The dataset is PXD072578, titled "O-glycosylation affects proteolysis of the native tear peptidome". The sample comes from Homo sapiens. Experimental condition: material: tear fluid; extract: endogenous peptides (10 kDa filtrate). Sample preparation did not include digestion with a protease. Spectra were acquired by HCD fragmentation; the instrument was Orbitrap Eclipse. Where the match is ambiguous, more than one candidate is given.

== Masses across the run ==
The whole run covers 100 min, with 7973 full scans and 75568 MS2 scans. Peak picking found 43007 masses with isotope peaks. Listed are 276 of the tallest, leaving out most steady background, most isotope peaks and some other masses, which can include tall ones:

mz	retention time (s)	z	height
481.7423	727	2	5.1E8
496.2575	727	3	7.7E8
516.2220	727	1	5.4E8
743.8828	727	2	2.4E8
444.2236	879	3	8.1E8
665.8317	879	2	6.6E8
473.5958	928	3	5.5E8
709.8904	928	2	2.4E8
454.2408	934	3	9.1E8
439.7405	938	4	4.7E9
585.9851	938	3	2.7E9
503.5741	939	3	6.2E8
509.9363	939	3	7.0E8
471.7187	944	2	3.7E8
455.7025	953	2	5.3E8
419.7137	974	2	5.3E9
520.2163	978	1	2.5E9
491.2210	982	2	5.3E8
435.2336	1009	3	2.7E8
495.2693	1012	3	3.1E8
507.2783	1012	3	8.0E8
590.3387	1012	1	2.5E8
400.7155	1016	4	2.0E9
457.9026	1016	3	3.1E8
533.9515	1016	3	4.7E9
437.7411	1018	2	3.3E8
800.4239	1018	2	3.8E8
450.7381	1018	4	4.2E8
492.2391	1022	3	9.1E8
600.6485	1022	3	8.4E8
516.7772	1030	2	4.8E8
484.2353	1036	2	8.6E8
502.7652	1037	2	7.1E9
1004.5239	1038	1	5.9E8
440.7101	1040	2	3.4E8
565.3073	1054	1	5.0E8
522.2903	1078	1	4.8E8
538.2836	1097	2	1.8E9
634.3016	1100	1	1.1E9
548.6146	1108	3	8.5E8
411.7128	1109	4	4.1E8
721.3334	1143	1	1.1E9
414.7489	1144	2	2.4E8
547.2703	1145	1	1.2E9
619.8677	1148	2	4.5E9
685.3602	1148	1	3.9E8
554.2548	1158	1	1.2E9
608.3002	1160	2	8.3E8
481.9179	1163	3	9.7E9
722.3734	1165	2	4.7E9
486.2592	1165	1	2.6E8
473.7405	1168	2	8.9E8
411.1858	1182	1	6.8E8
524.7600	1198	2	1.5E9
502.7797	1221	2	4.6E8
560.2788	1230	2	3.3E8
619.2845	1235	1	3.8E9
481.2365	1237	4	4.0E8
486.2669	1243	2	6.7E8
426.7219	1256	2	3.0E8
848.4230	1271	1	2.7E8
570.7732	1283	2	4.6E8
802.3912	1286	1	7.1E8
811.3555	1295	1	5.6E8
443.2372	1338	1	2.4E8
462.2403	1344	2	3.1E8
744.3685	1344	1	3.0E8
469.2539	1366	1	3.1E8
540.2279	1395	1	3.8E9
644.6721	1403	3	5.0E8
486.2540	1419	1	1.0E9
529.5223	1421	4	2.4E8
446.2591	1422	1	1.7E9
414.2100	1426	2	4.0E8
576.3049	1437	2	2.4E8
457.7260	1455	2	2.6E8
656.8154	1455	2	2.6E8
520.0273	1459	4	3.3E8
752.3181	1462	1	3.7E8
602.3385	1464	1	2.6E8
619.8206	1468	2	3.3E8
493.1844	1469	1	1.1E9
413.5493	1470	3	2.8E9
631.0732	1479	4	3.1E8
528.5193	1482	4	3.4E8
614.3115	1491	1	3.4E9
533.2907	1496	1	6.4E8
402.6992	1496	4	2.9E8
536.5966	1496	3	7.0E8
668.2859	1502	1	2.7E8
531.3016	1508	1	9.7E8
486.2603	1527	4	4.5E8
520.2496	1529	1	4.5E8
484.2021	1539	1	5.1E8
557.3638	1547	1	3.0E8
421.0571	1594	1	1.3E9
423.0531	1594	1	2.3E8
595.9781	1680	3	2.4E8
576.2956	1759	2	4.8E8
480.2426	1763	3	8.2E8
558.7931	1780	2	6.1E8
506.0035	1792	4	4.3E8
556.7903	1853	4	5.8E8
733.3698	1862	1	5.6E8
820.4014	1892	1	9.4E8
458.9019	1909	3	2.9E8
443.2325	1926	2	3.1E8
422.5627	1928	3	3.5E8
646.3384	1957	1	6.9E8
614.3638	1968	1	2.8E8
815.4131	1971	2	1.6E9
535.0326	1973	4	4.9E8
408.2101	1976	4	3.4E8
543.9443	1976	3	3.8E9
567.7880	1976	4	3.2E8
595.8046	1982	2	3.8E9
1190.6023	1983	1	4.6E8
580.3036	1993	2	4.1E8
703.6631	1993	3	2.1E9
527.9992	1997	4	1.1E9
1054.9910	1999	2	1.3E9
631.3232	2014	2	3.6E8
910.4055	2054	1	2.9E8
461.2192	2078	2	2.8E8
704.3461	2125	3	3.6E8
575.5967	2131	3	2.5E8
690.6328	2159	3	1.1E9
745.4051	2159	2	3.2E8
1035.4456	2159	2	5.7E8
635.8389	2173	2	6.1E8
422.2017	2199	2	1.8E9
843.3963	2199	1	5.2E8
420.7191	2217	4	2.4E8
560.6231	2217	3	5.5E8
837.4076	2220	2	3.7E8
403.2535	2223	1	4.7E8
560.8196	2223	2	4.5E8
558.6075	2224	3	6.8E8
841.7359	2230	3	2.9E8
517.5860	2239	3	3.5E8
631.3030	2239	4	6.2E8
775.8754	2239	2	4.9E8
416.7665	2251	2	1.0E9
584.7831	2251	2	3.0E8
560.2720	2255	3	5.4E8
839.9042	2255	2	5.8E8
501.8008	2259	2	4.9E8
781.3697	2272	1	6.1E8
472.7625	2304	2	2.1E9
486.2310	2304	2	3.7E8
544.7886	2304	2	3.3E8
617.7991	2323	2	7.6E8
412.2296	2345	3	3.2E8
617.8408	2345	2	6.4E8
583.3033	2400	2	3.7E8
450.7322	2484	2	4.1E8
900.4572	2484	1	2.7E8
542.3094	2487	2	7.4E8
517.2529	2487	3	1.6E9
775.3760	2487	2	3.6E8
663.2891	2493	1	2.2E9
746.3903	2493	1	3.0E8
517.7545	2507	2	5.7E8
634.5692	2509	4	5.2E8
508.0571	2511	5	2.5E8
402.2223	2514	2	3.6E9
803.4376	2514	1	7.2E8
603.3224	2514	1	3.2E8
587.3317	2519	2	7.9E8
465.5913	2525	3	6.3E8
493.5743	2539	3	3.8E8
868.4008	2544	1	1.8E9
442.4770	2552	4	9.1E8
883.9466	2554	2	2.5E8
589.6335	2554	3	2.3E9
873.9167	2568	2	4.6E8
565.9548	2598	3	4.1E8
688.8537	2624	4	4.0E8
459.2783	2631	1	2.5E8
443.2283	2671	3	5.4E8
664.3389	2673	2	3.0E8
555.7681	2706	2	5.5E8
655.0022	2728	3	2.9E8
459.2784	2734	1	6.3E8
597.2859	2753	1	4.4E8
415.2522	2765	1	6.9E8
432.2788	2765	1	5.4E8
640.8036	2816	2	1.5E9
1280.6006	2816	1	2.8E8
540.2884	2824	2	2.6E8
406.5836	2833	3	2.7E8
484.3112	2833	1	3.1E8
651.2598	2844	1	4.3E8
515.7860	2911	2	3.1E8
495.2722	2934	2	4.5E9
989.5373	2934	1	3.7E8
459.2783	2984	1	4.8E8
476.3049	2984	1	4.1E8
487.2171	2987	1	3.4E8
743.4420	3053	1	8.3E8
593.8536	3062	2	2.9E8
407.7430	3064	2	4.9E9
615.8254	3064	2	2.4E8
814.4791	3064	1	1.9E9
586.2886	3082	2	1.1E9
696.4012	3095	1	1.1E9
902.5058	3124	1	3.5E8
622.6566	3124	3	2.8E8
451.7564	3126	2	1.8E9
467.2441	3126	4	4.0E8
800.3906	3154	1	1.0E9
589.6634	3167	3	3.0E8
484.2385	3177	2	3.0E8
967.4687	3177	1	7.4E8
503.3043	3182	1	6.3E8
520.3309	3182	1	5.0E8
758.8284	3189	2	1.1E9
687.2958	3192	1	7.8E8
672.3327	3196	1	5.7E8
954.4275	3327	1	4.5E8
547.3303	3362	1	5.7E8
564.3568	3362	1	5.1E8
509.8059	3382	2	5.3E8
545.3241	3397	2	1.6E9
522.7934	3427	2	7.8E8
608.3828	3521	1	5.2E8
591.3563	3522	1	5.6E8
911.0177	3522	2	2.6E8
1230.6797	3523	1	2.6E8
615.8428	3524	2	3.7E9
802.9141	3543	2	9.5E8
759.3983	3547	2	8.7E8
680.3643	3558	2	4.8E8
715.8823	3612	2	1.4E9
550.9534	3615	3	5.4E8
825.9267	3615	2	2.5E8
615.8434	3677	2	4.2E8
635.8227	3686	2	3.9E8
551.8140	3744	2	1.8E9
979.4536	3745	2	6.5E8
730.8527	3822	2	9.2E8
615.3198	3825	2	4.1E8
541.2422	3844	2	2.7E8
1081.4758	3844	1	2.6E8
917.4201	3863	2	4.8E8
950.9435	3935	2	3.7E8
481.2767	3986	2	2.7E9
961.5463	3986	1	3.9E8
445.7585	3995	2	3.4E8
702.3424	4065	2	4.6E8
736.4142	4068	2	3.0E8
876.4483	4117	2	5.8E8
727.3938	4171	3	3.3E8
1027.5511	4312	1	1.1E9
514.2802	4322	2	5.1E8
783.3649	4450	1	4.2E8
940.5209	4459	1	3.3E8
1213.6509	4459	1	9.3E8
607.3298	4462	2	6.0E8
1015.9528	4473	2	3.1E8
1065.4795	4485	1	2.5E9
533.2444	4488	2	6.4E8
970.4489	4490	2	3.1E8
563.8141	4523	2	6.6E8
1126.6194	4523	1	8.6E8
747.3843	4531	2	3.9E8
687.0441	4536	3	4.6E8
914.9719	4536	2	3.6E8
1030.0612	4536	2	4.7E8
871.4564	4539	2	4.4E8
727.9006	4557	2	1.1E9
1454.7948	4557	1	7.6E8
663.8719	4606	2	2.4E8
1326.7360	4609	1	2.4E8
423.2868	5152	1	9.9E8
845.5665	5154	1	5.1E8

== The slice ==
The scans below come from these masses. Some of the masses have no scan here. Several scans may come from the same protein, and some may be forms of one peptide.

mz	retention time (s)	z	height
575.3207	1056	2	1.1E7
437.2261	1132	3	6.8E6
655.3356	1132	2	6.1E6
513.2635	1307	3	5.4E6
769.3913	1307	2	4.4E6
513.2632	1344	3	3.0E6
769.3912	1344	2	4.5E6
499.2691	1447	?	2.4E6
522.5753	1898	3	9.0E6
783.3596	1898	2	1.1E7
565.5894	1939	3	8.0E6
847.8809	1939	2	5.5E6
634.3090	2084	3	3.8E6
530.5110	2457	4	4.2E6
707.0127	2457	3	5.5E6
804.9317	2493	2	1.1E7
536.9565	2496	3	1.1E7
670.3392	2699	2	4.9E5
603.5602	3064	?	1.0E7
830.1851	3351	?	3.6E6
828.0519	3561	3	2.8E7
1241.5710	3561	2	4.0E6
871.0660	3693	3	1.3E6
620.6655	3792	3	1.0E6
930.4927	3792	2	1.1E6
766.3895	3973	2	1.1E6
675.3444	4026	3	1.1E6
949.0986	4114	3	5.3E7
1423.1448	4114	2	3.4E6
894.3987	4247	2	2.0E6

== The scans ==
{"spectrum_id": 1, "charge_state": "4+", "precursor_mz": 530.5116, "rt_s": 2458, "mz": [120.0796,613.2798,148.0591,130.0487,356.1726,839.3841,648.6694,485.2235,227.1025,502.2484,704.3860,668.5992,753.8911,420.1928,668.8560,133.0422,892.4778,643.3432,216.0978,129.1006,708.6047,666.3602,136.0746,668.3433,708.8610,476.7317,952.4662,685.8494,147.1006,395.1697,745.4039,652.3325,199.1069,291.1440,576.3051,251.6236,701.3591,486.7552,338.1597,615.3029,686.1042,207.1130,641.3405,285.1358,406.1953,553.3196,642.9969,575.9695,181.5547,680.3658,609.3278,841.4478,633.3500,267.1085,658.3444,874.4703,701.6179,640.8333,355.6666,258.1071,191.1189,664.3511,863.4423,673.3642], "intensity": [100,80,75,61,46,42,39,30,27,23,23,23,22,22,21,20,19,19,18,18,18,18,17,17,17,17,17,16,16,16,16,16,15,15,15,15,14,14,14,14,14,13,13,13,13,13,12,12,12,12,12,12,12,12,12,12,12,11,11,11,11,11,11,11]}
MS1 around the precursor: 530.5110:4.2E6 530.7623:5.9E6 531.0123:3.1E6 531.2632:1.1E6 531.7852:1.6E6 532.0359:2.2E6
Hits: {"AFHEQPELQKKQLC[+57.0215]SFE": "99%"}
Source protein: Cystatin-S (CST4, P01036) (or a close relative)
Marked peaks: 120.08 -> immonium F; 613.28 -> b5; 148.06 -> y1; 130.05 -> y1-H2O; 356.17 -> b3; 839.38 -> b7; 485.22 -> b4; 227.10 -> internal PE; 753.89 -> y12++; 420.19 -> b7++; 668.86 -> b11++; 133.04 -> immonium C(cam); 476.73 -> b8++; 952.47 -> b8; 395.17 -> internal HEQ; 199.11 -> internal PE-CO; 338.16 -> b3-H2O; 641.34 -> y10++ 13C; 285.14 -> internal FH; 267.11 -> internal HE; 640.83 -> y10++; 355.67 -> b6++; 191.12 -> a2

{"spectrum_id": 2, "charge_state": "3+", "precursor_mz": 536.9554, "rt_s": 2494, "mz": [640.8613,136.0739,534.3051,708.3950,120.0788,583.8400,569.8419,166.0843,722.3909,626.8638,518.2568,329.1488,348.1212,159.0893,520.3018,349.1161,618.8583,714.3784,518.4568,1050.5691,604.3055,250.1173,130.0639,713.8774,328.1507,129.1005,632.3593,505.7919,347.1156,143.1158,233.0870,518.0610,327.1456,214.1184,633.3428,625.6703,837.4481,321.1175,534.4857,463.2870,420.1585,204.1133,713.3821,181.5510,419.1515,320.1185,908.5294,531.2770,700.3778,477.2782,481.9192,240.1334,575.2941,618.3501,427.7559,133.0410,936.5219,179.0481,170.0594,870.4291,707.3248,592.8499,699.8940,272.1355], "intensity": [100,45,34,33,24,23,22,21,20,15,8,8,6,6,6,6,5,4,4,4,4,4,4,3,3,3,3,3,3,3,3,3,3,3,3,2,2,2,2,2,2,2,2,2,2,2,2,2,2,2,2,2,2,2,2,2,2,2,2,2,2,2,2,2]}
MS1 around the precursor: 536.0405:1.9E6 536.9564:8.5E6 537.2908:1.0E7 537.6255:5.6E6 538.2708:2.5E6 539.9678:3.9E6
Hits: {"LRARQQTVGGVNYF": "99%"}
Source protein: Cystatin-SN (CST1, P01037)
Marked peaks: 640.86 -> b12++; 136.07 -> immonium Y; 534.31 -> b10++; 120.08 -> immonium F; 583.84 -> b11++; 166.08 -> y1; 722.39 -> b13++; 329.15 -> y2; 714.38 -> b13-NH3++ 13C; 1050.57 -> b10-NH3; 713.88 -> b13-NH3++; 505.79 -> b9++; 214.12 -> internal VN; 713.38 -> b13-H2O++; 531.28 -> precursor-NH3+++; 477.28 -> b8++

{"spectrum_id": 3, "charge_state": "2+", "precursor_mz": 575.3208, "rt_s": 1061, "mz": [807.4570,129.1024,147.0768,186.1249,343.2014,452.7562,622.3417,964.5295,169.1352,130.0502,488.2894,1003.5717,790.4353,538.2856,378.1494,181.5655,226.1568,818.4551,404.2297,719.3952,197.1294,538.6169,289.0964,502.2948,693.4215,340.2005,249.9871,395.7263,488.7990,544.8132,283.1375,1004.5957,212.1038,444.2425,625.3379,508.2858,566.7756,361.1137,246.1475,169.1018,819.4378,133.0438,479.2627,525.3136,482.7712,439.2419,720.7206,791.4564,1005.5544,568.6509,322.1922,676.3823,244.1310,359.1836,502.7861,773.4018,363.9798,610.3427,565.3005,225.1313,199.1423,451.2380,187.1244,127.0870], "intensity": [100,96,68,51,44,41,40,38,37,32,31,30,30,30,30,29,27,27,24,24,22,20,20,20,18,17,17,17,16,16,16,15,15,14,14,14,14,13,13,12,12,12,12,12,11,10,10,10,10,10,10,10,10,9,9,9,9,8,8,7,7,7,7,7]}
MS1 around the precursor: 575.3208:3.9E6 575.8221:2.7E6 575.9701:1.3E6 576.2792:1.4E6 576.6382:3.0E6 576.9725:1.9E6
Hits: {"GKPKNPANPVQ": "90%"}
Source protein: Haptoglobin (HP, P00738) (or a close relative)
Marked peaks: 807.46 -> b8; 147.08 -> y1; 186.12 -> b2; 343.20 -> y3; 452.76 -> b9++; 964.53 -> y9; 169.14 -> internal PV-CO; 130.05 -> y1-NH3; 1003.57 -> b10; 790.44 -> b8-NH3; 226.16 -> internal KP; 404.23 -> b8++; 197.13 -> internal PV; 502.29 -> b10++; 693.42 -> b7; 340.20 -> internal PKN; 212.10 -> internal NP; 444.24 -> b9-NH3++; 625.34 -> y6; 508.29 -> b5-NH3; 246.15 -> y2; 169.10 -> b2-NH3; 479.26 -> internal PANPV; 525.31 -> b5; 482.77 -> y9++; 676.38 -> b7-NH3

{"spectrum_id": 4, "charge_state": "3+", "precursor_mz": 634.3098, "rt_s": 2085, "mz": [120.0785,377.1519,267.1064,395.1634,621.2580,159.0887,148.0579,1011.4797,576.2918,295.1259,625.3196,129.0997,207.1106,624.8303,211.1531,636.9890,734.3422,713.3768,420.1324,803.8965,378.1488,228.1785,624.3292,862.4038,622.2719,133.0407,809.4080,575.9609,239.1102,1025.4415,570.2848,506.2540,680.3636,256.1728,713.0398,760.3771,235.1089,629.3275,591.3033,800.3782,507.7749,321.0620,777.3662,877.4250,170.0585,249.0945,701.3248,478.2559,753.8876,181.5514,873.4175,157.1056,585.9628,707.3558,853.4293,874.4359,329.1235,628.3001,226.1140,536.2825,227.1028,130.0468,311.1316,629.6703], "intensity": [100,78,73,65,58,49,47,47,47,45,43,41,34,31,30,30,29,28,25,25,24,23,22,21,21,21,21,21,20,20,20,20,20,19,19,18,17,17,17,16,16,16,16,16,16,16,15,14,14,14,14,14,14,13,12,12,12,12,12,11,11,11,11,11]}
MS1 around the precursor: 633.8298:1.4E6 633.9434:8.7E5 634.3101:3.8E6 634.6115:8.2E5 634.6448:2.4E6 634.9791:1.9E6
Relative to scan 1, the neutral mass is about 218.11 Da lighter. Recurring here: that scan's y1 and y12++. Shifted by that mass, divided by the ion's charge: scan 1's b4 to 267.11 (b2 here), b5 to 395.16 (b3 here), b7++ to 311.13 (b5++ here), b8 to 734.34 (b6 here).
Hits: {"HEQPELQKKQLC[+57.0215]SFE": "99%"}
Source protein: Cystatin-S (CST4, P01036) (or a close relative)
Marked peaks: 120.08 -> immonium F; 377.15 -> b3-H2O; 267.11 -> b2; 395.16 -> b3; 621.26 -> b5; 148.06 -> y1; 295.13 -> y2; 734.34 -> b6; 803.90 -> b13++; 862.40 -> b7; 133.04 -> immonium C(cam); 809.41 -> y13-NH3++; 239.11 -> a2; 680.36 -> b11++; 760.38 -> b12++; 877.43 -> b14++; 249.09 -> b2-H2O; 753.89 -> y12++; 873.42 -> y14-H2O++; 628.30 -> precursor-H2O+++; 130.05 -> y1-H2O; 311.13 -> b5++

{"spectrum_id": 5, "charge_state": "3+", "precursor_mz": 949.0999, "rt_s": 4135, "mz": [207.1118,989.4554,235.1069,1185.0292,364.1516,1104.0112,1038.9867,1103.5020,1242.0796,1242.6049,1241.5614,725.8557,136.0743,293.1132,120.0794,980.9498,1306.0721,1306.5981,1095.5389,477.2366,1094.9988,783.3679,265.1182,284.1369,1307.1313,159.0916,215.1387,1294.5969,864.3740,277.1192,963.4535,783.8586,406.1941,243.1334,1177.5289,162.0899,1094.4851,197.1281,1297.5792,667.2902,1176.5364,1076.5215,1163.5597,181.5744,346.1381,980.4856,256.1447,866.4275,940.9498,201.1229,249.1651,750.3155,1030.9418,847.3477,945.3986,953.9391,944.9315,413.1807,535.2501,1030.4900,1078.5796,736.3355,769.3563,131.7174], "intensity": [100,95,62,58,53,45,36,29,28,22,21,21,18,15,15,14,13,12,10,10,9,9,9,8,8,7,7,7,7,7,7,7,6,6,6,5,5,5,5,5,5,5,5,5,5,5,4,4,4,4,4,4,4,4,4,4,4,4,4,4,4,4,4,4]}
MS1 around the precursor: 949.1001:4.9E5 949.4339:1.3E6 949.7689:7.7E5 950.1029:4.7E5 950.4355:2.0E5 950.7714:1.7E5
Hits: {"SFEIYEVPWEDRMSLVNSRC[+57.0215]QEA": "99%"}
Source protein: Cystatin-S (CST4, P01036)
Marked peaks: 207.11 -> a2; 989.46 -> y16++; 235.11 -> b2; 1185.03 -> y19++; 364.15 -> b3; 1104.01 -> y18++ 13C; 1038.99 -> y17++; 1103.50 -> y18++; 1241.56 -> y20++; 725.86 -> y12++; 136.07 -> immonium Y; 293.11 -> internal YE; 120.08 -> immonium F; 980.95 -> y16-NH3++; 477.24 -> b4; 1095.00 -> y18-NH3++; 783.37 -> y13++; 265.12 -> internal YE-CO; 159.09 -> immonium W; 215.14 -> internal EI-CO; 1294.60 -> y11; 864.37 -> y7; 277.12 -> internal FE; 243.13 -> internal EI; 1094.49 -> y18-H2O++; 197.13 -> internal VP; 1297.58 -> y21-NH3++; 1176.54 -> y19-NH3++; 1076.52 -> y9; 1163.56 -> y10; 346.14 -> b3-H2O; 201.12 -> internal SL; 750.32 -> y6; 847.35 -> y7-NH3; 413.18 -> internal PWE; 1030.49 -> y17-NH3++

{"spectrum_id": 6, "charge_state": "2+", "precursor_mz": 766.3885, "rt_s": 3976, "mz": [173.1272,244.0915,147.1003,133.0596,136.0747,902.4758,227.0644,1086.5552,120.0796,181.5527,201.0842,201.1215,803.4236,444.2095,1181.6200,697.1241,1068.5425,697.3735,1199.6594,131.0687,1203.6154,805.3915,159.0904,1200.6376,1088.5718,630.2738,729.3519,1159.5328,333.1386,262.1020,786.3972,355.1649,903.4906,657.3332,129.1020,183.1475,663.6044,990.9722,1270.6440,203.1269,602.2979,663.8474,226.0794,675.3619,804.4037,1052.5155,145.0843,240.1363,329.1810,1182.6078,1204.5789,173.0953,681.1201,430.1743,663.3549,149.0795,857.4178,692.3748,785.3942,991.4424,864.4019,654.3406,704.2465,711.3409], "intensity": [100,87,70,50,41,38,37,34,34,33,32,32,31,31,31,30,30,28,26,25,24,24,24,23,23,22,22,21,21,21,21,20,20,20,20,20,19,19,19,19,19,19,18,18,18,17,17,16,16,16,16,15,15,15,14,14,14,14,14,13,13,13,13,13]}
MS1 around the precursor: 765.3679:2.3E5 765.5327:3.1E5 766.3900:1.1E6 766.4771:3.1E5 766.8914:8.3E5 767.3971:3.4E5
Hits: {"SIQDWVQKTIAEN": "99%"}
Source protein: Haptoglobin (HP, P00738)
Marked peaks: 173.13 -> a2; 244.09 -> y2-H2O; 133.06 -> y1; 1086.56 -> b9; 201.08 -> internal AE; 201.12 -> b2; 803.42 -> y7; 444.21 -> b4; 1181.62 -> b10-H2O; 1068.54 -> b9-H2O; 1199.66 -> b10; 1203.62 -> y10; 159.09 -> immonium W; 1088.57 -> y9; 729.35 -> b6; 333.14 -> y3; 262.10 -> y2; 786.40 -> y7-NH3; 657.33 -> y11-H2O++; 602.30 -> y10++; 675.36 -> y6; 329.18 -> b3; 1182.61 -> b10-NH3; 430.17 -> internal QDW; 857.42 -> b7; 711.34 -> b6-H2O

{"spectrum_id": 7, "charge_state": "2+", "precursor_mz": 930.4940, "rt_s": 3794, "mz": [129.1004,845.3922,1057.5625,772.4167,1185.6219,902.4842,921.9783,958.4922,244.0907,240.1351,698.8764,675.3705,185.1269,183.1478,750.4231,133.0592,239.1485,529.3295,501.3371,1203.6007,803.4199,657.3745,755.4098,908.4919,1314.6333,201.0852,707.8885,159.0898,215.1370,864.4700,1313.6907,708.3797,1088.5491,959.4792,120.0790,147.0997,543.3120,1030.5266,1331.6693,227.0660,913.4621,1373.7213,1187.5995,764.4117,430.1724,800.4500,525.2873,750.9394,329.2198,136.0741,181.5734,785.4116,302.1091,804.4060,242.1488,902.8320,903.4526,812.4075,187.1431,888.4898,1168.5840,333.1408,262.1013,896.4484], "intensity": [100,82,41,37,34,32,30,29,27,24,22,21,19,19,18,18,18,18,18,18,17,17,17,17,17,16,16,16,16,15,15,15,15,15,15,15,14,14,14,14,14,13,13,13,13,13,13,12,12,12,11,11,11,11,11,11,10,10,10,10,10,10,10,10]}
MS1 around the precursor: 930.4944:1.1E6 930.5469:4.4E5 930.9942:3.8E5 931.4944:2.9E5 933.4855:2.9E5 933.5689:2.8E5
Relative to scan 6, the neutral mass is about 328.21 Da heavier. Shared peaks include that scan's y1, y2, y3, y6, y7 and y10. Moved by the same mass: that scan's b2 to 529.33 (b5 here), b4 to 772.42 (b7 here), b6 to 1057.56 (b9 here), b7 to 1185.62 (b10 here).
Hits: {"KVTSIQDWVQKTIAEN": "99%"}
Source protein: Haptoglobin (HP, P00738)
Marked peaks: 1057.56 -> b9; 772.42 -> b7; 1185.62 -> b10; 902.48 -> y8; 921.98 -> precursor-NH3++; 958.49 -> b8; 244.09 -> y2-H2O; 698.88 -> b12-H2O++; 675.37 -> y6; 185.13 -> internal IA; 133.06 -> y1; 529.33 -> b5; 501.34 -> a5; 1203.60 -> y10; 803.42 -> y7; 657.37 -> b11++; 755.41 -> b13-H2O++; 1314.63 -> y11-NH3; 201.09 -> internal AE; 707.89 -> b12++; 159.09 -> immonium W; 215.14 -> internal TI; 864.47 -> b15++; 1331.67 -> y11; 430.17 -> internal QDW; 329.22 -> b3; 785.41 -> y7-H2O; 242.15 -> internal IQ; 187.14 -> internal TI-CO; 1168.58 -> b10-NH3; 333.14 -> y3; 262.10 -> y2

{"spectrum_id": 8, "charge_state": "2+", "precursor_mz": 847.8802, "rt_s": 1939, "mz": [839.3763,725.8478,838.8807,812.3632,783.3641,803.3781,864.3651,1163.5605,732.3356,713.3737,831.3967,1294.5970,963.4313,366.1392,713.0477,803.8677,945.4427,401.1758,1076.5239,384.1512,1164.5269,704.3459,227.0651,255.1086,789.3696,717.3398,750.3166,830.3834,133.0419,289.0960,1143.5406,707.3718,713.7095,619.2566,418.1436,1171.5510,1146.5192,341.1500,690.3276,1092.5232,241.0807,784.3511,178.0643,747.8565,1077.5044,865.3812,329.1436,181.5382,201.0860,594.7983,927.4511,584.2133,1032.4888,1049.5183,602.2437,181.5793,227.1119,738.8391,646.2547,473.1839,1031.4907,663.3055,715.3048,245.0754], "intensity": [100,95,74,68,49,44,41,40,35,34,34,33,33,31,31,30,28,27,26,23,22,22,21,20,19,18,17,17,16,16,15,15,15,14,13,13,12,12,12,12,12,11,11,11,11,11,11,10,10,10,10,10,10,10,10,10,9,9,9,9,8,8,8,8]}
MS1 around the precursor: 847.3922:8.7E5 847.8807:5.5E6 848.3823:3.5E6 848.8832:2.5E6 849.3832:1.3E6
Relative to scan 5, the neutral mass is about 1150.53 Da lighter. The peaks in common include that scan's y6, y7, y9, y10, y11, y12++ and y13++.
Hits: {"EDRMSLVNSRC[+57.0215]QEA": "99%"}
Source protein: Cystatin-S (CST4, P01036) (or a close relative)
Marked peaks: 839.38 -> precursor-NH3++; 725.85 -> y12++; 838.88 -> precursor-H2O++; 783.36 -> y13++; 864.37 -> y7; 1163.56 -> y10; 732.34 -> b6; 831.40 -> b7; 1294.60 -> y11; 963.43 -> y8; 945.44 -> b8; 401.18 -> b3; 1076.52 -> y9; 384.15 -> b3-NH3; 704.35 -> a6; 227.07 -> b2-H2O; 717.34 -> y12-NH3++; 750.32 -> y6; 133.04 -> immonium C(cam); 289.10 -> internal C[+57.0215]Q; 619.26 -> b5; 1171.55 -> b10-NH3; 1146.52 -> y10-NH3; 329.14 -> y3-H2O; 201.09 -> y2-H2O; 594.80 -> b10++; 927.45 -> b8-H2O; 1032.49 -> b9; 738.84 -> b12++; 646.25 -> y5-NH3; 715.30 -> b6-NH3; 245.08 -> b2

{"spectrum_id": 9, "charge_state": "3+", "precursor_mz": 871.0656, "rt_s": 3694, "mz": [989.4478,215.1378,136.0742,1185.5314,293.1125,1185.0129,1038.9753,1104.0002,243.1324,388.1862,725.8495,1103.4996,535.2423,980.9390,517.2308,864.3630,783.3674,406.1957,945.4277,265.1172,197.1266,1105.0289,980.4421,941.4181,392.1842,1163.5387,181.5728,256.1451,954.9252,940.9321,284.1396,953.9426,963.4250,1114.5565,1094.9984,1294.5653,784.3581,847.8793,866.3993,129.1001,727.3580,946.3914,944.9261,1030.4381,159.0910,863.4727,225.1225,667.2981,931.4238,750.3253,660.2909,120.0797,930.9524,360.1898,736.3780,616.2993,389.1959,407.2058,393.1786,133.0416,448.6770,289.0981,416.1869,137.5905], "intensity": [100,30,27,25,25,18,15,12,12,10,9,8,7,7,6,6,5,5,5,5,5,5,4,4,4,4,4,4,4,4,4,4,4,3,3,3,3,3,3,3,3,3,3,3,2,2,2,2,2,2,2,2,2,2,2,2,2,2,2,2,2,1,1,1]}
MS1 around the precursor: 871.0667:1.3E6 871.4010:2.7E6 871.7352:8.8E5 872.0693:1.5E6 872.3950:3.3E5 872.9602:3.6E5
Against scan 5, this peptide measures about 234.10 Da lighter. Recurring here: scan 5's y7, y10, y12++, y13++, y16++, y17++, y18++ and y19++. Moved by the same mass: scan 5's b4 to 243.13 (b2 here).
Hits: {"EIYEVPWEDRMSLVNSRC[+57.0215]QEA": "99%"}
Source protein: Cystatin-S (CST4, P01036)
Marked peaks: 989.45 -> y16++; 215.14 -> a2; 136.07 -> immonium Y; 293.11 -> internal YE; 1185.01 -> y19++; 1038.98 -> y17++; 1104.00 -> y18++ 13C; 243.13 -> b2; 388.19 -> b3-H2O; 725.85 -> y12++; 1103.50 -> y18++; 535.24 -> b4; 980.94 -> y16-NH3++; 517.23 -> b4-H2O; 864.36 -> y7; 783.37 -> y13++; 406.20 -> b3; 945.43 -> y8-H2O; 265.12 -> internal YE-CO; 197.13 -> internal VP; 980.44 -> y16-H2O++; 1163.54 -> y10; 256.15 -> internal PW-CO; 940.93 -> y15++; 284.14 -> internal PW; 963.43 -> y8; 1095.00 -> y18-NH3++; 1294.57 -> y11; 847.88 -> y14++; 946.39 -> y8-NH3; 159.09 -> immonium W; 225.12 -> b2-H2O; 750.33 -> y6; 616.30 -> b5-H2O; 133.04 -> immonium C(cam)

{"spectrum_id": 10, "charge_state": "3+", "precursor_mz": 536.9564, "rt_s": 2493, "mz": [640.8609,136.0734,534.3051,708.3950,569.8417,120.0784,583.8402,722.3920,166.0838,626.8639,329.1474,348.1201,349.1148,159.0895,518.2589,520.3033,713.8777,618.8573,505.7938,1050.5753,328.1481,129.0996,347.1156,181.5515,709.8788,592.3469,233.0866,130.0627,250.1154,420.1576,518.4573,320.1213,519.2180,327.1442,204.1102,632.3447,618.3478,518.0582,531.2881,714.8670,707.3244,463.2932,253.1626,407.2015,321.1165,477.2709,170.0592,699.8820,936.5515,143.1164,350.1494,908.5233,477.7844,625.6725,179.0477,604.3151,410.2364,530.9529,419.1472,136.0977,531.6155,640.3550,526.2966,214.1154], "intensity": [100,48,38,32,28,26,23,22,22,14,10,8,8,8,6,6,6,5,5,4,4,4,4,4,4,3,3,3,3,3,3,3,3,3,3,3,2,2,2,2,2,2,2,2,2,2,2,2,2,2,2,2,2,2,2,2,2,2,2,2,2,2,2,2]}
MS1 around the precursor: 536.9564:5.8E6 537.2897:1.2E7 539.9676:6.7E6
The same precursor as scan 2 and at about the same time. Recurring here: scan 2's b9++, b10++, b11++, b12++, b13++, y1 and y2.
Hits: {"LRARQQTVGGVNYF": "90%"}
Source protein: Cystatin-SN (CST1, P01037)
Marked peaks: 640.86 -> b12++; 136.07 -> immonium Y; 534.31 -> b10++; 120.08 -> immonium F; 583.84 -> b11++; 722.39 -> b13++; 166.08 -> y1; 329.15 -> y2; 713.88 -> b13-NH3++; 505.79 -> b9++; 1050.58 -> b10-NH3; 632.34 -> b12-NH3++; 531.29 -> precursor-H2O+++ 13C; 253.16 -> b2-NH3; 530.95 -> precursor-H2O+++

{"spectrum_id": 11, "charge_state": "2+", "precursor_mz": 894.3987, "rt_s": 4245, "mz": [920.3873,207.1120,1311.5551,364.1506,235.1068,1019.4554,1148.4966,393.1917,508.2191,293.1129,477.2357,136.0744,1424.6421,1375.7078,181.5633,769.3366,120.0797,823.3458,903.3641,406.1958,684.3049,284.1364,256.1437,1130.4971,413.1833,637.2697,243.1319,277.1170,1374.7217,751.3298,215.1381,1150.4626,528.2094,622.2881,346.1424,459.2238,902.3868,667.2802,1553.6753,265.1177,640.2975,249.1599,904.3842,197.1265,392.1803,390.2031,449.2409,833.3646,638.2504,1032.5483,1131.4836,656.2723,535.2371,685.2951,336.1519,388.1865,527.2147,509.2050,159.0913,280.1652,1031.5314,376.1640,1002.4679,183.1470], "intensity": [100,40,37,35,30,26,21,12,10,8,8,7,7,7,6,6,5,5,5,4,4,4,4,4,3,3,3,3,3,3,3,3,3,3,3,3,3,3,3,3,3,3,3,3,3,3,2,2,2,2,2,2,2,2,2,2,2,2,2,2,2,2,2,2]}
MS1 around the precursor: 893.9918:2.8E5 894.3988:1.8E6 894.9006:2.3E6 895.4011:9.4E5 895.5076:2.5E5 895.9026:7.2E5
Compared with scan 5, the neutral mass is about 1057.50 Da lighter. Recurring here: that scan's b2, b3 and b4.
Hits: {"SFEIYEVPWEDRMS": "99%"}
Source protein: Cystatin-S (CST4, P01036)
Marked peaks: 920.39 -> y7; 207.11 -> a2; 1311.56 -> y10; 364.15 -> b3; 235.11 -> b2; 1019.46 -> y8; 1148.50 -> y9; 393.19 -> y3; 508.22 -> y4; 293.11 -> internal YE; 477.24 -> b4; 136.07 -> immonium Y; 1424.64 -> y11; 769.34 -> b6; 120.08 -> immonium F; 823.35 -> y6; 903.36 -> y7-NH3; 406.20 -> internal EIY; 684.30 -> internal PWEDR; 284.14 -> internal PW; 256.14 -> internal PW-CO; 1130.50 -> y9-H2O; 413.18 -> internal PWE; 637.27 -> y5; 243.13 -> internal EI; 277.12 -> internal FE; 751.33 -> b6-H2O; 215.14 -> internal EI-CO; 528.21 -> internal PWED; 622.29 -> b5-H2O; 346.14 -> b3-H2O; 459.22 -> b4-H2O; 902.39 -> y7-H2O; 1553.68 -> y12; 265.12 -> internal YE-CO; 640.30 -> b5; 197.13 -> internal VP; 392.18 -> internal YEV; 390.20 -> internal FEI; 449.24 -> a4; 833.36 -> b13-NH3++; 1131.48 -> y9-NH3; 535.24 -> internal EIYE; 336.15 -> a3; 388.19 -> internal EIY-H2O; 159.09 -> immonium W; 376.16 -> y3-NH3

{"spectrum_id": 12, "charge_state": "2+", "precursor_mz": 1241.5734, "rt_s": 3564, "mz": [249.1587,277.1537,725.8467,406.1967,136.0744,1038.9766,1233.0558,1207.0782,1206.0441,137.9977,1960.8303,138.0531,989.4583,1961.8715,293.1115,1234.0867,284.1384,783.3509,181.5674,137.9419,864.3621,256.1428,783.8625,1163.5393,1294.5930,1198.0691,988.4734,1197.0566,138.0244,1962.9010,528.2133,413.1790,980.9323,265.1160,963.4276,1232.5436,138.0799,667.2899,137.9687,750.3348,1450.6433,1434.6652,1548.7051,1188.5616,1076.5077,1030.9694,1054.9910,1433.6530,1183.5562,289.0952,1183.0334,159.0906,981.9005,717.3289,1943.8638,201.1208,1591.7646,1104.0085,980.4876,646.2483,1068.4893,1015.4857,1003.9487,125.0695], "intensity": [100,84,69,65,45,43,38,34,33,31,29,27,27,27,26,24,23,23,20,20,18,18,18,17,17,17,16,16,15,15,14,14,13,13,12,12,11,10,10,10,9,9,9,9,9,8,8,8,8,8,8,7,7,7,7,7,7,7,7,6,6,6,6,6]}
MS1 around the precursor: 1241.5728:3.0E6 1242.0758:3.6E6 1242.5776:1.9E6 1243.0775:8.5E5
Against scan 9, the neutral mass is about 129.04 Da lighter. Shared peaks include scan 9's y7, y8, y10, y11, y12++, y13++, y16++ and y17++. Moved by the same mass: that scan's b3 to 277.15 (b2 here), b4 to 406.20 (b3 here).
Hits: {"IYEVPWEDRMSLVNSRC[+57.0215]QEA": "99%"}
Source protein: Cystatin-S (CST4, P01036) (or a close relative)
Marked peaks: 249.16 -> a2; 277.15 -> b2; 725.85 -> y12++; 406.20 -> b3; 136.07 -> immonium Y; 1038.98 -> y17++; 1233.06 -> precursor-NH3++; 1960.83 -> y16-NH3; 989.46 -> y16++; 293.11 -> internal YE; 284.14 -> internal PW; 783.35 -> y13++; 864.36 -> y7; 256.14 -> internal PW-CO; 1163.54 -> y10; 1294.59 -> y11; 988.47 -> b16++; 1197.06 -> b19++; 413.18 -> internal PWE; 980.93 -> y16-NH3++; 265.12 -> internal YE-CO; 963.43 -> y8; 1434.67 -> y12-NH3 13C; 1548.71 -> y13-NH3; 1188.56 -> b9; 1076.51 -> y9; 1433.65 -> y12-NH3; 289.10 -> internal C[+57.0215]Q; 159.09 -> immonium W; 717.33 -> y12-NH3++; 201.12 -> internal SL; 1068.49 -> b17++

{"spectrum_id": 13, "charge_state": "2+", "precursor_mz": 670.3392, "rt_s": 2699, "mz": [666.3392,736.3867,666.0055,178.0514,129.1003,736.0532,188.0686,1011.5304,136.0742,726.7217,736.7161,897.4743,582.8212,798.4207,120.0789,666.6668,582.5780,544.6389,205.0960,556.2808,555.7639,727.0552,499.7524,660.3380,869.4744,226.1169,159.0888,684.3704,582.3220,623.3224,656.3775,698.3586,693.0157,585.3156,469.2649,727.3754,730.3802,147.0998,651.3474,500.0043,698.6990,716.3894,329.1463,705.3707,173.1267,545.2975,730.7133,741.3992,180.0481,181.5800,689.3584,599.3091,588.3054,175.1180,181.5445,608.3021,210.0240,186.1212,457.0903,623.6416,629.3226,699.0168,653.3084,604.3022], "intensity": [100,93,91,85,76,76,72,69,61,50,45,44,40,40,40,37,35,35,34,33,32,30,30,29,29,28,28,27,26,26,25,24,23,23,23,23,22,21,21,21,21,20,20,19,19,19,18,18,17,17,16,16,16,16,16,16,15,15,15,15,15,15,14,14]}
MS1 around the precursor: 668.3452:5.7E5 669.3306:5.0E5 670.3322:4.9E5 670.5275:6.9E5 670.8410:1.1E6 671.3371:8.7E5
Hits: {"ARQQTVGGVNYF": "99%"}
Source protein: Cystatin-SN (CST1, P01037)
Marked peaks: 1011.53 -> b10; 136.07 -> immonium Y; 897.47 -> b9; 798.42 -> b8; 120.08 -> immonium F; 684.37 -> b6; 656.38 -> a6; 585.32 -> b5; 329.15 -> y2; 741.40 -> b7

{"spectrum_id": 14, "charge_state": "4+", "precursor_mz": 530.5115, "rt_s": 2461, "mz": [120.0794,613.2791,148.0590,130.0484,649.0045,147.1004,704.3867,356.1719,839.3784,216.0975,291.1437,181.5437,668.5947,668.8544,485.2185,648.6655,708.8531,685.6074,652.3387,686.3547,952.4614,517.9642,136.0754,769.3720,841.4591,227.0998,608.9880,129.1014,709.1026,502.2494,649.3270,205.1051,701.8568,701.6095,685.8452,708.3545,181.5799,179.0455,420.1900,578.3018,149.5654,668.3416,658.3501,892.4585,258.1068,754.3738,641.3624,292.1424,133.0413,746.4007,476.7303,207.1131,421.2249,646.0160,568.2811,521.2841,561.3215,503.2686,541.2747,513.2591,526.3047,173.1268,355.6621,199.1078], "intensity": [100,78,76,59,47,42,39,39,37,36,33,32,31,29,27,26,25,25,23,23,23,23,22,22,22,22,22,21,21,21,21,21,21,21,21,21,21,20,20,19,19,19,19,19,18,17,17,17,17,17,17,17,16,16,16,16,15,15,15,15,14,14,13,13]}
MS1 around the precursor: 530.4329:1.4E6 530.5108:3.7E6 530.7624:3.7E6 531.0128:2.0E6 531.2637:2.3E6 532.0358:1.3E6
Same precursor as scan 1 and at about the same time. The peaks in common include that scan's b5, b6++, b7, b7++, b8, b8++, b11++ and y1.
Hits: {"AFHEQPELQKKQLC[+57.0215]SFE": "99%"}
Source protein: Cystatin-S (CST4, P01036) (or a close relative)
Marked peaks: 120.08 -> immonium F; 613.28 -> b5; 148.06 -> y1; 130.05 -> y1-H2O; 356.17 -> b3; 839.38 -> b7; 668.85 -> b11++; 485.22 -> b4; 952.46 -> b8; 420.19 -> b7++; 476.73 -> b8++; 355.66 -> b6++

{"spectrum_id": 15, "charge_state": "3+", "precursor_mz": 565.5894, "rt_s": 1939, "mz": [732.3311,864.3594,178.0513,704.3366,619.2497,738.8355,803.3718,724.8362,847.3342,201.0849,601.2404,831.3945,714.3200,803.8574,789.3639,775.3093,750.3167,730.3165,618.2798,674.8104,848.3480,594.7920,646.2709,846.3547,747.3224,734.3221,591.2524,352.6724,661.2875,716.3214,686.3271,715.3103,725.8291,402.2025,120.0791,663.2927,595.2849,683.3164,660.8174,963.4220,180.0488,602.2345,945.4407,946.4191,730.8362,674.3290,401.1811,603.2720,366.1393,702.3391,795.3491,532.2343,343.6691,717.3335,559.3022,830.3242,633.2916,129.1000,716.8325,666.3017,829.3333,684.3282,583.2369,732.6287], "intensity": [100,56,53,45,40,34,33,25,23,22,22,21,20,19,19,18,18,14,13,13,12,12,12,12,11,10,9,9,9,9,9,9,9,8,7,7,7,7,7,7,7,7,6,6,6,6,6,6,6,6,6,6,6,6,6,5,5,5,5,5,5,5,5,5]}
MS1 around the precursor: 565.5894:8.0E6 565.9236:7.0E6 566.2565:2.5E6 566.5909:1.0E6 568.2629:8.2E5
Same neutral mass as scan 8, in a different charge state and at about the same time. The peaks in common include that scan's b6, b7, b8, b10++, b12++, y6, y7 and y8.
Hits: {"EDRMSLVNSRC[+57.0215]QEA": "99%"}
Source protein: Cystatin-S (CST4, P01036) (or a close relative)
Marked peaks: 732.33 -> b6; 864.36 -> y7; 704.34 -> a6; 619.25 -> b5; 738.84 -> b12++; 847.33 -> y7-NH3; 201.08 -> y2-H2O; 601.24 -> b5-H2O; 831.39 -> b7; 714.32 -> b6-H2O; 750.32 -> y6; 730.32 -> b12-NH3++; 674.81 -> b11++; 594.79 -> b10++; 846.35 -> y7-H2O; 591.25 -> a5; 715.31 -> b6-NH3; 663.29 -> y5; 963.42 -> y8; 945.44 -> b8; 401.18 -> b3; 717.33 -> y12-NH3++; 716.83 -> y12-H2O++; 666.30 -> b11-NH3++

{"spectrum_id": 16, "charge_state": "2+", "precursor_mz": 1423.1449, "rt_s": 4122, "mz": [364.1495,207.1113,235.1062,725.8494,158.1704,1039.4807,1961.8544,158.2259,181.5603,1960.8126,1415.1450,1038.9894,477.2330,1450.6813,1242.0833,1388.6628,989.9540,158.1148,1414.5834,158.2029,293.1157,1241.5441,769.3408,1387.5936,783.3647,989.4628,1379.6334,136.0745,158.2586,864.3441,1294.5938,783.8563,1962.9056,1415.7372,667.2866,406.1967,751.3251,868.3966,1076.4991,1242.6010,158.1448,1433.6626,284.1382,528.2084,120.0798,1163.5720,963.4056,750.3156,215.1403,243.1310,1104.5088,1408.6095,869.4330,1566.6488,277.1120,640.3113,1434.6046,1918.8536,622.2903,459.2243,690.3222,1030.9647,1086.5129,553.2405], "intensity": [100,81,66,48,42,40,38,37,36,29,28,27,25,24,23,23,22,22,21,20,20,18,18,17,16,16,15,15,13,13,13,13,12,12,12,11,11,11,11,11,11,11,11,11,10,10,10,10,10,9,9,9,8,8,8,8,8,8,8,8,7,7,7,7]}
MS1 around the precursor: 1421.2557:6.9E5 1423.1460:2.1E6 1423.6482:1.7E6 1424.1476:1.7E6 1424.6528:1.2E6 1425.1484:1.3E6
The same neutral mass as scan 5, at another charge and at about the same time. Shared peaks include that scan's b4, y6, y9, y11, y12++, y13++, y16++ and y17++.
Hits: {"SFEIYEVPWEDRMSLVNSRC[+57.0215]QEA": "99%"}
Source protein: Cystatin-S (CST4, P01036)
Marked peaks: 364.15 -> b3; 207.11 -> a2; 235.11 -> b2; 725.85 -> y12++; 1039.48 -> b17-H2O++; 1038.99 -> y17++; 477.23 -> b4; 1450.68 -> y12; 1241.54 -> b20-NH3++; 769.34 -> b6; 783.36 -> y13++; 989.46 -> y16++; 1379.63 -> y22++; 136.07 -> immonium Y; 1294.59 -> y11; 406.20 -> internal EIY; 751.33 -> b6-H2O; 868.40 -> b7; 1076.50 -> y9; 1433.66 -> y12-NH3; 284.14 -> internal PW; 528.21 -> internal PWED; 120.08 -> immonium F; 750.32 -> y6; 622.29 -> b5-H2O; 459.22 -> b4-H2O

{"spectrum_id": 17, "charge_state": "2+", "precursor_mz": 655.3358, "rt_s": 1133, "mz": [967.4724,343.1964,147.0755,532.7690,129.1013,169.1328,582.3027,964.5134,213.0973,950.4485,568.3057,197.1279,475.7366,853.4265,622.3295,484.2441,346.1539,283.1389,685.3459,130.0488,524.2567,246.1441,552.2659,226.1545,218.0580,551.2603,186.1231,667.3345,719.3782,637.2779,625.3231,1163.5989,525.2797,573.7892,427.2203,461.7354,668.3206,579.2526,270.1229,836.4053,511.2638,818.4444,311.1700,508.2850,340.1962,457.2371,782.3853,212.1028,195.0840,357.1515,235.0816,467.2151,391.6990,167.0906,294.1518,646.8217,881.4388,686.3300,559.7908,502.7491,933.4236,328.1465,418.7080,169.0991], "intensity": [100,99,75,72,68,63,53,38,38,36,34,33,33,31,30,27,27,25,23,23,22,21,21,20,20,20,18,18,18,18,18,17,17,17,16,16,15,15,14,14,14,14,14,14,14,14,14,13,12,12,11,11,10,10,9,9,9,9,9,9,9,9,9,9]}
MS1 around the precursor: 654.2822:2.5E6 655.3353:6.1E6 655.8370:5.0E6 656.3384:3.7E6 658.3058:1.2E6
Relative to scan 3, the neutral mass is about 160.03 Da heavier. Shared peaks include scan 3's y1, y2, y3, y6 and y9. Shifted by that mass, divided by the ion's charge: scan 3's b2 to 346.15 (b3 here), b5 to 685.35 (b6 here), b8 to 967.47 (b9 here), b8++ to 484.24 (b9++ here), b9++ to 532.77 (b10++ here).
Hits: {"C[+57.0215]GKPKNPANPVQ": "99%"}
Source protein: Haptoglobin (HP, P00738) (or a close relative)
Marked peaks: 967.47 -> b9; 343.20 -> y3; 147.08 -> y1; 532.77 -> b10++; 169.13 -> internal PV-CO; 582.30 -> b11++; 964.51 -> y9; 950.45 -> b9-NH3; 197.13 -> internal PV; 475.74 -> b9-NH3++; 853.43 -> b8; 622.33 -> internal PKNPAN; 484.24 -> b9++; 346.15 -> b3; 283.14 -> internal NPA; 685.35 -> b6; 130.05 -> y1-NH3; 524.26 -> b10-NH3++; 246.14 -> y2; 226.15 -> internal KP; 218.06 -> b2; 186.12 -> internal GK; 667.33 -> b6-H2O; 625.32 -> y6; 1163.60 -> b11; 573.79 -> b11-NH3++; 427.22 -> b8++; 668.32 -> b6-NH3; 836.41 -> b8-NH3; 311.17 -> internal NPV; 508.29 -> internal PKNPA; 340.20 -> internal PKN; 457.24 -> y4; 782.39 -> b7; 212.10 -> internal NP; 391.70 -> b7++; 646.82 -> precursor-NH3++; 328.15 -> b3-H2O; 418.71 -> b8-NH3++

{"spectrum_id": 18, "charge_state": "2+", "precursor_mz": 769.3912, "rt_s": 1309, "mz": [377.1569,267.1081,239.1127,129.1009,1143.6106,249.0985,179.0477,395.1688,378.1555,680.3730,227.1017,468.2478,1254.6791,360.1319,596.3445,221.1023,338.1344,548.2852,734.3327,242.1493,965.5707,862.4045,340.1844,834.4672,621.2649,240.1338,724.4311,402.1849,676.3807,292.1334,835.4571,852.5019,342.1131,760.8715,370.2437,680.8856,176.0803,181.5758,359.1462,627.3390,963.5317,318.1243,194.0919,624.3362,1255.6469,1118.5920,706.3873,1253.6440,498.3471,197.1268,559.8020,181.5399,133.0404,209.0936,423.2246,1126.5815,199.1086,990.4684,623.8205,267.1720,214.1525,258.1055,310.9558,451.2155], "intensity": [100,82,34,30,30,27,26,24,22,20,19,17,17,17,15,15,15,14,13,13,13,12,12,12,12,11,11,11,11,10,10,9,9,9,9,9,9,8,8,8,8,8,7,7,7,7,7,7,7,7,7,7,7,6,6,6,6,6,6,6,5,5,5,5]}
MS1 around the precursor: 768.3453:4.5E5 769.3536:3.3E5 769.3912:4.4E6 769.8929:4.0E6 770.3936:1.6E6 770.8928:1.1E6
Compared with scan 4, the neutral mass is about 363.14 Da lighter. The peaks in common include that scan's b2, b3, b5, b6, b7 and b11++.
Hits: {"HEQPELQKKQLC[+57.0215]": "99%"}
Source protein: Cystatin-S (CST4, P01036) (or a close relative)
Marked peaks: 377.16 -> b3-H2O; 267.11 -> b2; 239.11 -> a2; 1143.61 -> y9; 249.10 -> b2-H2O; 179.05 -> y1; 395.17 -> b3; 680.37 -> b11++; 227.10 -> internal PE; 468.25 -> internal QPEL; 548.29 -> y4; 734.33 -> b6; 242.15 -> internal LQ; 862.40 -> b7; 340.18 -> internal PEL; 621.26 -> b5; 724.43 -> internal PELQKK; 676.38 -> y5; 292.13 -> y2; 760.87 -> precursor-NH3++; 370.24 -> internal LQK; 627.34 -> y10-H2O++; 1118.59 -> b9; 1253.64 -> y10-H2O; 559.80 -> b9++; 209.09 -> internal PE-H2O; 1126.58 -> y9-NH3; 199.11 -> internal PE-CO; 623.82 -> b10++; 214.15 -> internal LQ-CO

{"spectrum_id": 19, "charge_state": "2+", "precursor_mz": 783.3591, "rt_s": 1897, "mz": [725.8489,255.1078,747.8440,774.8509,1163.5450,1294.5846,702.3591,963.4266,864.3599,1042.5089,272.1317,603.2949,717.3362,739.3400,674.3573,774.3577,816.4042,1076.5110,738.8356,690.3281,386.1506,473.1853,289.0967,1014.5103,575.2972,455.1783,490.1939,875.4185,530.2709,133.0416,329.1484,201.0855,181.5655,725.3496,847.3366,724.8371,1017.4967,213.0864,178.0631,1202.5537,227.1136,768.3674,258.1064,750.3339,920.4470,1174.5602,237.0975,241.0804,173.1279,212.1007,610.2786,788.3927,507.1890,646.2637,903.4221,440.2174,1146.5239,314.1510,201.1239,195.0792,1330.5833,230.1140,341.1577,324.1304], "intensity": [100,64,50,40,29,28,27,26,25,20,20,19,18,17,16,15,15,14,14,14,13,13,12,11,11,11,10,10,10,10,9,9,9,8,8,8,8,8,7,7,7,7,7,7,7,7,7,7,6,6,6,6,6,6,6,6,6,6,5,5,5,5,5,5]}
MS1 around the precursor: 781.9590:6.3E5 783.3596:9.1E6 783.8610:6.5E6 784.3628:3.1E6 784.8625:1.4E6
Against scan 8, this peptide measures about 129.04 Da lighter. Shared peaks include scan 8's y7, y8, y9, y10, y11 and y12++. Shifted by that mass, divided by the ion's charge: that scan's b3 to 272.13 (b2 here), b6 to 603.29 (b5 here), b7 to 702.36 (b6 here), b8 to 816.40 (b7 here), b10++ to 530.27 (b9++ here).
Hits: {"DRMSLVNSRC[+57.0215]QEA": "99%"}
Source protein: Cystatin-S (CST4, P01036) (or a close relative)
Marked peaks: 725.85 -> y12++; 255.11 -> b2-NH3; 774.85 -> precursor-NH3++; 1163.55 -> y10; 1294.58 -> y11; 702.36 -> b6; 963.43 -> y8; 864.36 -> y7; 1042.51 -> b9-NH3; 272.13 -> b2; 603.29 -> b5; 717.34 -> y12-NH3++; 739.34 -> b12++ 13C; 774.36 -> precursor-H2O++; 816.40 -> b7; 1076.51 -> y9; 738.84 -> b12++; 386.15 -> b3-NH3; 473.19 -> b4-NH3; 289.10 -> internal C[+57.0215]Q; 575.30 -> a5; 530.27 -> b9++; 133.04 -> immonium C(cam); 329.15 -> y3-H2O; 201.09 -> y2-H2O; 847.34 -> y7-NH3; 1202.55 -> b10-NH3; 258.11 -> internal QE; 173.13 -> internal SL-CO; 610.28 -> b10++; 507.19 -> y4; 646.26 -> y5-NH3; 903.42 -> b8; 1146.52 -> y10-NH3; 201.12 -> internal SL; 1330.58 -> b11-NH3; 230.11 -> internal QE-CO

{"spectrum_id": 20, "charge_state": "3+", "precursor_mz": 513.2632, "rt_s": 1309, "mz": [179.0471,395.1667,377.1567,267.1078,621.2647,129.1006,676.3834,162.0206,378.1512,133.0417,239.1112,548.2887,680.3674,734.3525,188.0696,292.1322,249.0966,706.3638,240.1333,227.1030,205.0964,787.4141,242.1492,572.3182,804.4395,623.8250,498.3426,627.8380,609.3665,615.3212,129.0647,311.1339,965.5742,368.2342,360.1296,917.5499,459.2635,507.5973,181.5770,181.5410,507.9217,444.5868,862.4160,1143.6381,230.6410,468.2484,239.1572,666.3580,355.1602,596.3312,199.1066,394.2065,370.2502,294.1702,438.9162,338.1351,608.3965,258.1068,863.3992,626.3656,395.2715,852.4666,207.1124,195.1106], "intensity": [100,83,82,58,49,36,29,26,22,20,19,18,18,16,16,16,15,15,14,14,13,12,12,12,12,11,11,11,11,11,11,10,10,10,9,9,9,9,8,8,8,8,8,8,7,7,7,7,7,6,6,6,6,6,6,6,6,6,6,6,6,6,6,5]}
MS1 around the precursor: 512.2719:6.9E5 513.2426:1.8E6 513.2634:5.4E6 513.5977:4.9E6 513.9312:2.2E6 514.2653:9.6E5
The same neutral mass as scan 18, at another charge and at about the same time. Recurring here: that scan's b5, b7, b10++, b11++, y1, y2, y4 and y5.
Hits: {"HEQPELQKKQLC[+57.0215]": "99%"}
Source protein: Cystatin-S (CST4, P01036) (or a close relative)
Marked peaks: 179.05 -> y1; 395.17 -> b3; 377.16 -> b3-H2O; 267.11 -> b2; 621.26 -> b5; 676.38 -> y5; 133.04 -> immonium C(cam); 239.11 -> a2; 548.29 -> y4; 680.37 -> b11++; 734.35 -> b6; 292.13 -> y2; 249.10 -> b2-H2O; 227.10 -> internal PE; 787.41 -> y6-NH3; 242.15 -> internal LQ; 572.32 -> y9++; 804.44 -> y6; 623.83 -> b10++; 498.34 -> internal LQKK; 627.84 -> y10-NH3++; 615.32 -> b10-NH3++; 311.13 -> b5++; 459.26 -> y7++; 507.60 -> precursor-NH3+++; 862.42 -> b7; 1143.64 -> y9; 468.25 -> internal QPEL; 355.16 -> internal EQP; 199.11 -> internal PE-CO; 394.21 -> y6-NH3++; 258.11 -> internal EQ

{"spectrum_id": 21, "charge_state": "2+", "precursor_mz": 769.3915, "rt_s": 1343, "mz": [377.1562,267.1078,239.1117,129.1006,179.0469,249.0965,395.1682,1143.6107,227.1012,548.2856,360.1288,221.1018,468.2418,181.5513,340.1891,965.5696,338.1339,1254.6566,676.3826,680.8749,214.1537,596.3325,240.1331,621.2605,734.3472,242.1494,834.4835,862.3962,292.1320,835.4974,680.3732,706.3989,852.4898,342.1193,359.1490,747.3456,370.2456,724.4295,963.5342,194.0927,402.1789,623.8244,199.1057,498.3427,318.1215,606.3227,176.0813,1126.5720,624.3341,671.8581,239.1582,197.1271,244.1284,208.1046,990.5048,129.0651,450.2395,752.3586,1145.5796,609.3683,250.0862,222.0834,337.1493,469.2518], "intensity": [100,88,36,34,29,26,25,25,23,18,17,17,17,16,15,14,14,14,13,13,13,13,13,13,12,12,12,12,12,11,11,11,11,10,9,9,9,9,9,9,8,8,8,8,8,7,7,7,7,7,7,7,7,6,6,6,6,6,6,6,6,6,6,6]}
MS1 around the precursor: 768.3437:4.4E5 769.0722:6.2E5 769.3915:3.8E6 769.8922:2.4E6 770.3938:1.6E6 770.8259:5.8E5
The same precursor as scan 18. The peaks in common include scan 18's b7, b10++, b11++, y1, y2, y4, y5 and y9.
Hits: {"HEQPELQKKQLC[+57.0215]": "99%"}
Source protein: Cystatin-S (CST4, P01036) (or a close relative)
Marked peaks: 377.16 -> b3-H2O; 267.11 -> b2; 239.11 -> a2; 179.05 -> y1; 249.10 -> b2-H2O; 395.17 -> b3; 1143.61 -> y9; 227.10 -> internal PE; 548.29 -> y4; 468.24 -> internal QPEL; 340.19 -> internal PEL; 1254.66 -> y10-NH3; 676.38 -> y5; 680.87 -> b11++ 13C; 214.15 -> internal LQ-CO; 621.26 -> b5; 734.35 -> b6; 242.15 -> internal LQ; 862.40 -> b7; 292.13 -> y2; 680.37 -> b11++; 370.25 -> internal LQK; 724.43 -> internal PELQKK; 402.18 -> y3-H2O; 623.82 -> b10++; 199.11 -> internal PE-CO; 498.34 -> internal LQKK; 1126.57 -> y9-NH3; 671.86 -> b11-NH3++; 990.50 -> b8

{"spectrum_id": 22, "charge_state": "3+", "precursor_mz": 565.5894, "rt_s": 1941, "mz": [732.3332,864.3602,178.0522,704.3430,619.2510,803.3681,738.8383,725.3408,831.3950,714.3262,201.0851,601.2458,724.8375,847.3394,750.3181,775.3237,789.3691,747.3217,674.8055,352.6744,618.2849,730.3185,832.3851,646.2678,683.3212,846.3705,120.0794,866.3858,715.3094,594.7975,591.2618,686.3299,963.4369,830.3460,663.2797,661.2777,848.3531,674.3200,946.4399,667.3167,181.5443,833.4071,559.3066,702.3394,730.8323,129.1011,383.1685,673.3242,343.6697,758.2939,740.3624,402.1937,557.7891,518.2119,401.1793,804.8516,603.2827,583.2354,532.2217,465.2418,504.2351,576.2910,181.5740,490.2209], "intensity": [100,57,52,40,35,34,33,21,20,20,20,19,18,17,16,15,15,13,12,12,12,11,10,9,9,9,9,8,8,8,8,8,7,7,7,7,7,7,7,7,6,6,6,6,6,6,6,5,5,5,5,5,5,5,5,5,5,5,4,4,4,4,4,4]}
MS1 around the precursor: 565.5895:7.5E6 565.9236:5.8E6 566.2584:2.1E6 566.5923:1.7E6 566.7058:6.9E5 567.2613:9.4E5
The same precursor as scan 15 and at about the same time. The peaks in common include that scan's b7, b10++, b11++, b12++, y5, y6, y7 and y8.
Hits: {"EDRMSLVNSRC[+57.0215]QEA": "99%"}
Source protein: Cystatin-S (CST4, P01036) (or a close relative)
Marked peaks: 732.33 -> b6; 864.36 -> y7; 704.34 -> a6; 619.25 -> b5; 803.37 -> b13++; 738.84 -> b12++; 831.40 -> b7; 714.33 -> b6-H2O; 201.09 -> y2-H2O; 601.25 -> b5-H2O; 847.34 -> y7-NH3; 750.32 -> y6; 674.81 -> b11++; 730.32 -> b12-NH3++; 646.27 -> y5-NH3; 715.31 -> b6-NH3; 594.80 -> b10++; 963.44 -> y8; 663.28 -> y5; 383.17 -> b3-H2O; 518.21 -> internal NSRC[+57.0215]; 401.18 -> b3; 532.22 -> b4

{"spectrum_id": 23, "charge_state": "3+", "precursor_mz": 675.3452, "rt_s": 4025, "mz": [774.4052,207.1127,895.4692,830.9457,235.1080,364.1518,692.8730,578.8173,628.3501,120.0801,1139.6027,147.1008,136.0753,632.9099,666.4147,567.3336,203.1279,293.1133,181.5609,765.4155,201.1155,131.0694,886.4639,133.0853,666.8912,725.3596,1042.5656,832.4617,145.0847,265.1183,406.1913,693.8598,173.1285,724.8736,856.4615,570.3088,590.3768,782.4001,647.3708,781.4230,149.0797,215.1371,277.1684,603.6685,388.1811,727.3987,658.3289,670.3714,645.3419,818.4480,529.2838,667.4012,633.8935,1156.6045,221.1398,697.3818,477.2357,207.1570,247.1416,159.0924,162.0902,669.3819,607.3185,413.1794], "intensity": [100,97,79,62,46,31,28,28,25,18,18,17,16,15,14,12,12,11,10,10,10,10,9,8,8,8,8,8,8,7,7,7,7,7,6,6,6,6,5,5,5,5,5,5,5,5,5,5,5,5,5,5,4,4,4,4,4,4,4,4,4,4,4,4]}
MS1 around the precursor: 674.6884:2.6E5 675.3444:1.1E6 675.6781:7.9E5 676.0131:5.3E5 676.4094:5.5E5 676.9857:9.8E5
Hits: {"SFEIYEVPWENRRSLV": "90%"}
Source protein: Cystatin-SN (CST1, P01037)
Marked peaks: 774.41 -> y12++; 207.11 -> a2; 895.47 -> y14++; 830.95 -> y13++; 235.11 -> b2; 364.15 -> b3; 692.87 -> y11++; 578.82 -> y9++; 628.35 -> y10++; 120.08 -> immonium F; 1139.60 -> y9-NH3; 136.08 -> immonium Y; 293.11 -> internal YE; 886.46 -> y14-H2O++; 265.12 -> internal YE-CO; 856.46 -> y7-NH3; 570.31 -> y9-NH3++; 477.24 -> b4; 159.09 -> immonium W

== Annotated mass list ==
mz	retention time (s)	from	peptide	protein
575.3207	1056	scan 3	GKPKNPANPVQ	HP (or a close relative)
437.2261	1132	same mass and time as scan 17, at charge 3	C[+57.0215]GKPKNPANPVQ	HP (or a close relative)
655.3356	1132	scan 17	C[+57.0215]GKPKNPANPVQ	HP (or a close relative)
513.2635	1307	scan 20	HEQPELQKKQLC[+57.0215]	CST4 (or a close relative)
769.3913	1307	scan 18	HEQPELQKKQLC[+57.0215]	CST4 (or a close relative)
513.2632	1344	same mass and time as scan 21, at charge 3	HEQPELQKKQLC[+57.0215]	CST4 (or a close relative)
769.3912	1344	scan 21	HEQPELQKKQLC[+57.0215]	CST4 (or a close relative)
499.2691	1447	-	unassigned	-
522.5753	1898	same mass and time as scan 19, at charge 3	DRMSLVNSRC[+57.0215]QEA	CST4 (or a close relative)
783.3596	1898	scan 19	DRMSLVNSRC[+57.0215]QEA	CST4 (or a close relative)
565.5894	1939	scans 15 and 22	EDRMSLVNSRC[+57.0215]QEA	CST4 (or a close relative)
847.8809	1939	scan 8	EDRMSLVNSRC[+57.0215]QEA	CST4 (or a close relative)
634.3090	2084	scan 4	HEQPELQKKQLC[+57.0215]SFE	CST4 (or a close relative)
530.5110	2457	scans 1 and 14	AFHEQPELQKKQLC[+57.0215]SFE	CST4 (or a close relative)
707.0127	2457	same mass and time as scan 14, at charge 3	AFHEQPELQKKQLC[+57.0215]SFE	CST4 (or a close relative)
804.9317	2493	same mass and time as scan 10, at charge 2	LRARQQTVGGVNYF	CST1
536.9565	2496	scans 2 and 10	LRARQQTVGGVNYF	CST1
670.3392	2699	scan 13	ARQQTVGGVNYF	CST1
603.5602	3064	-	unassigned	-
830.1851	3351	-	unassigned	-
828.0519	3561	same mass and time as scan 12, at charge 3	IYEVPWEDRMSLVNSRC[+57.0215]QEA	CST4 (or a close relative)
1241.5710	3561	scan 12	IYEVPWEDRMSLVNSRC[+57.0215]QEA	CST4 (or a close relative)
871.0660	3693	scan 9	EIYEVPWEDRMSLVNSRC[+57.0215]QEA	CST4
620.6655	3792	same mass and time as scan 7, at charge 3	KVTSIQDWVQKTIAEN	HP
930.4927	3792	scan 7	KVTSIQDWVQKTIAEN	HP
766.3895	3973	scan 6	SIQDWVQKTIAEN	HP
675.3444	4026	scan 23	SFEIYEVPWENRRSLV	CST1
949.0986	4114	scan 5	SFEIYEVPWEDRMSLVNSRC[+57.0215]QEA	CST4
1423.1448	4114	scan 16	SFEIYEVPWEDRMSLVNSRC[+57.0215]QEA	CST4
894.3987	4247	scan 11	SFEIYEVPWEDRMS	CST4

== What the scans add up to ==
- Scans 1, 4, 5, 8, 9, 11, 12, 14, 15, 16, 18, 19, 20, 21 and 22: 9 peptides of Cystatin-S (CST4, P01036). These scans cover residues 105-141 of its 141 residues. 6 of the peptides could also come from a close relative.
- Scans 2, 10, 13 and 23: 3 peptides of Cystatin-SN (CST1, P01037). These scans cover residues 71-84 and 119-134 of its 141 residues.
- Scans 3, 6, 7 and 17: 4 peptides of Haptoglobin (HP, P00738). These scans cover residues 149-160 and 391-406 of its 406 residues. 2 of the peptides could also come from a close relative.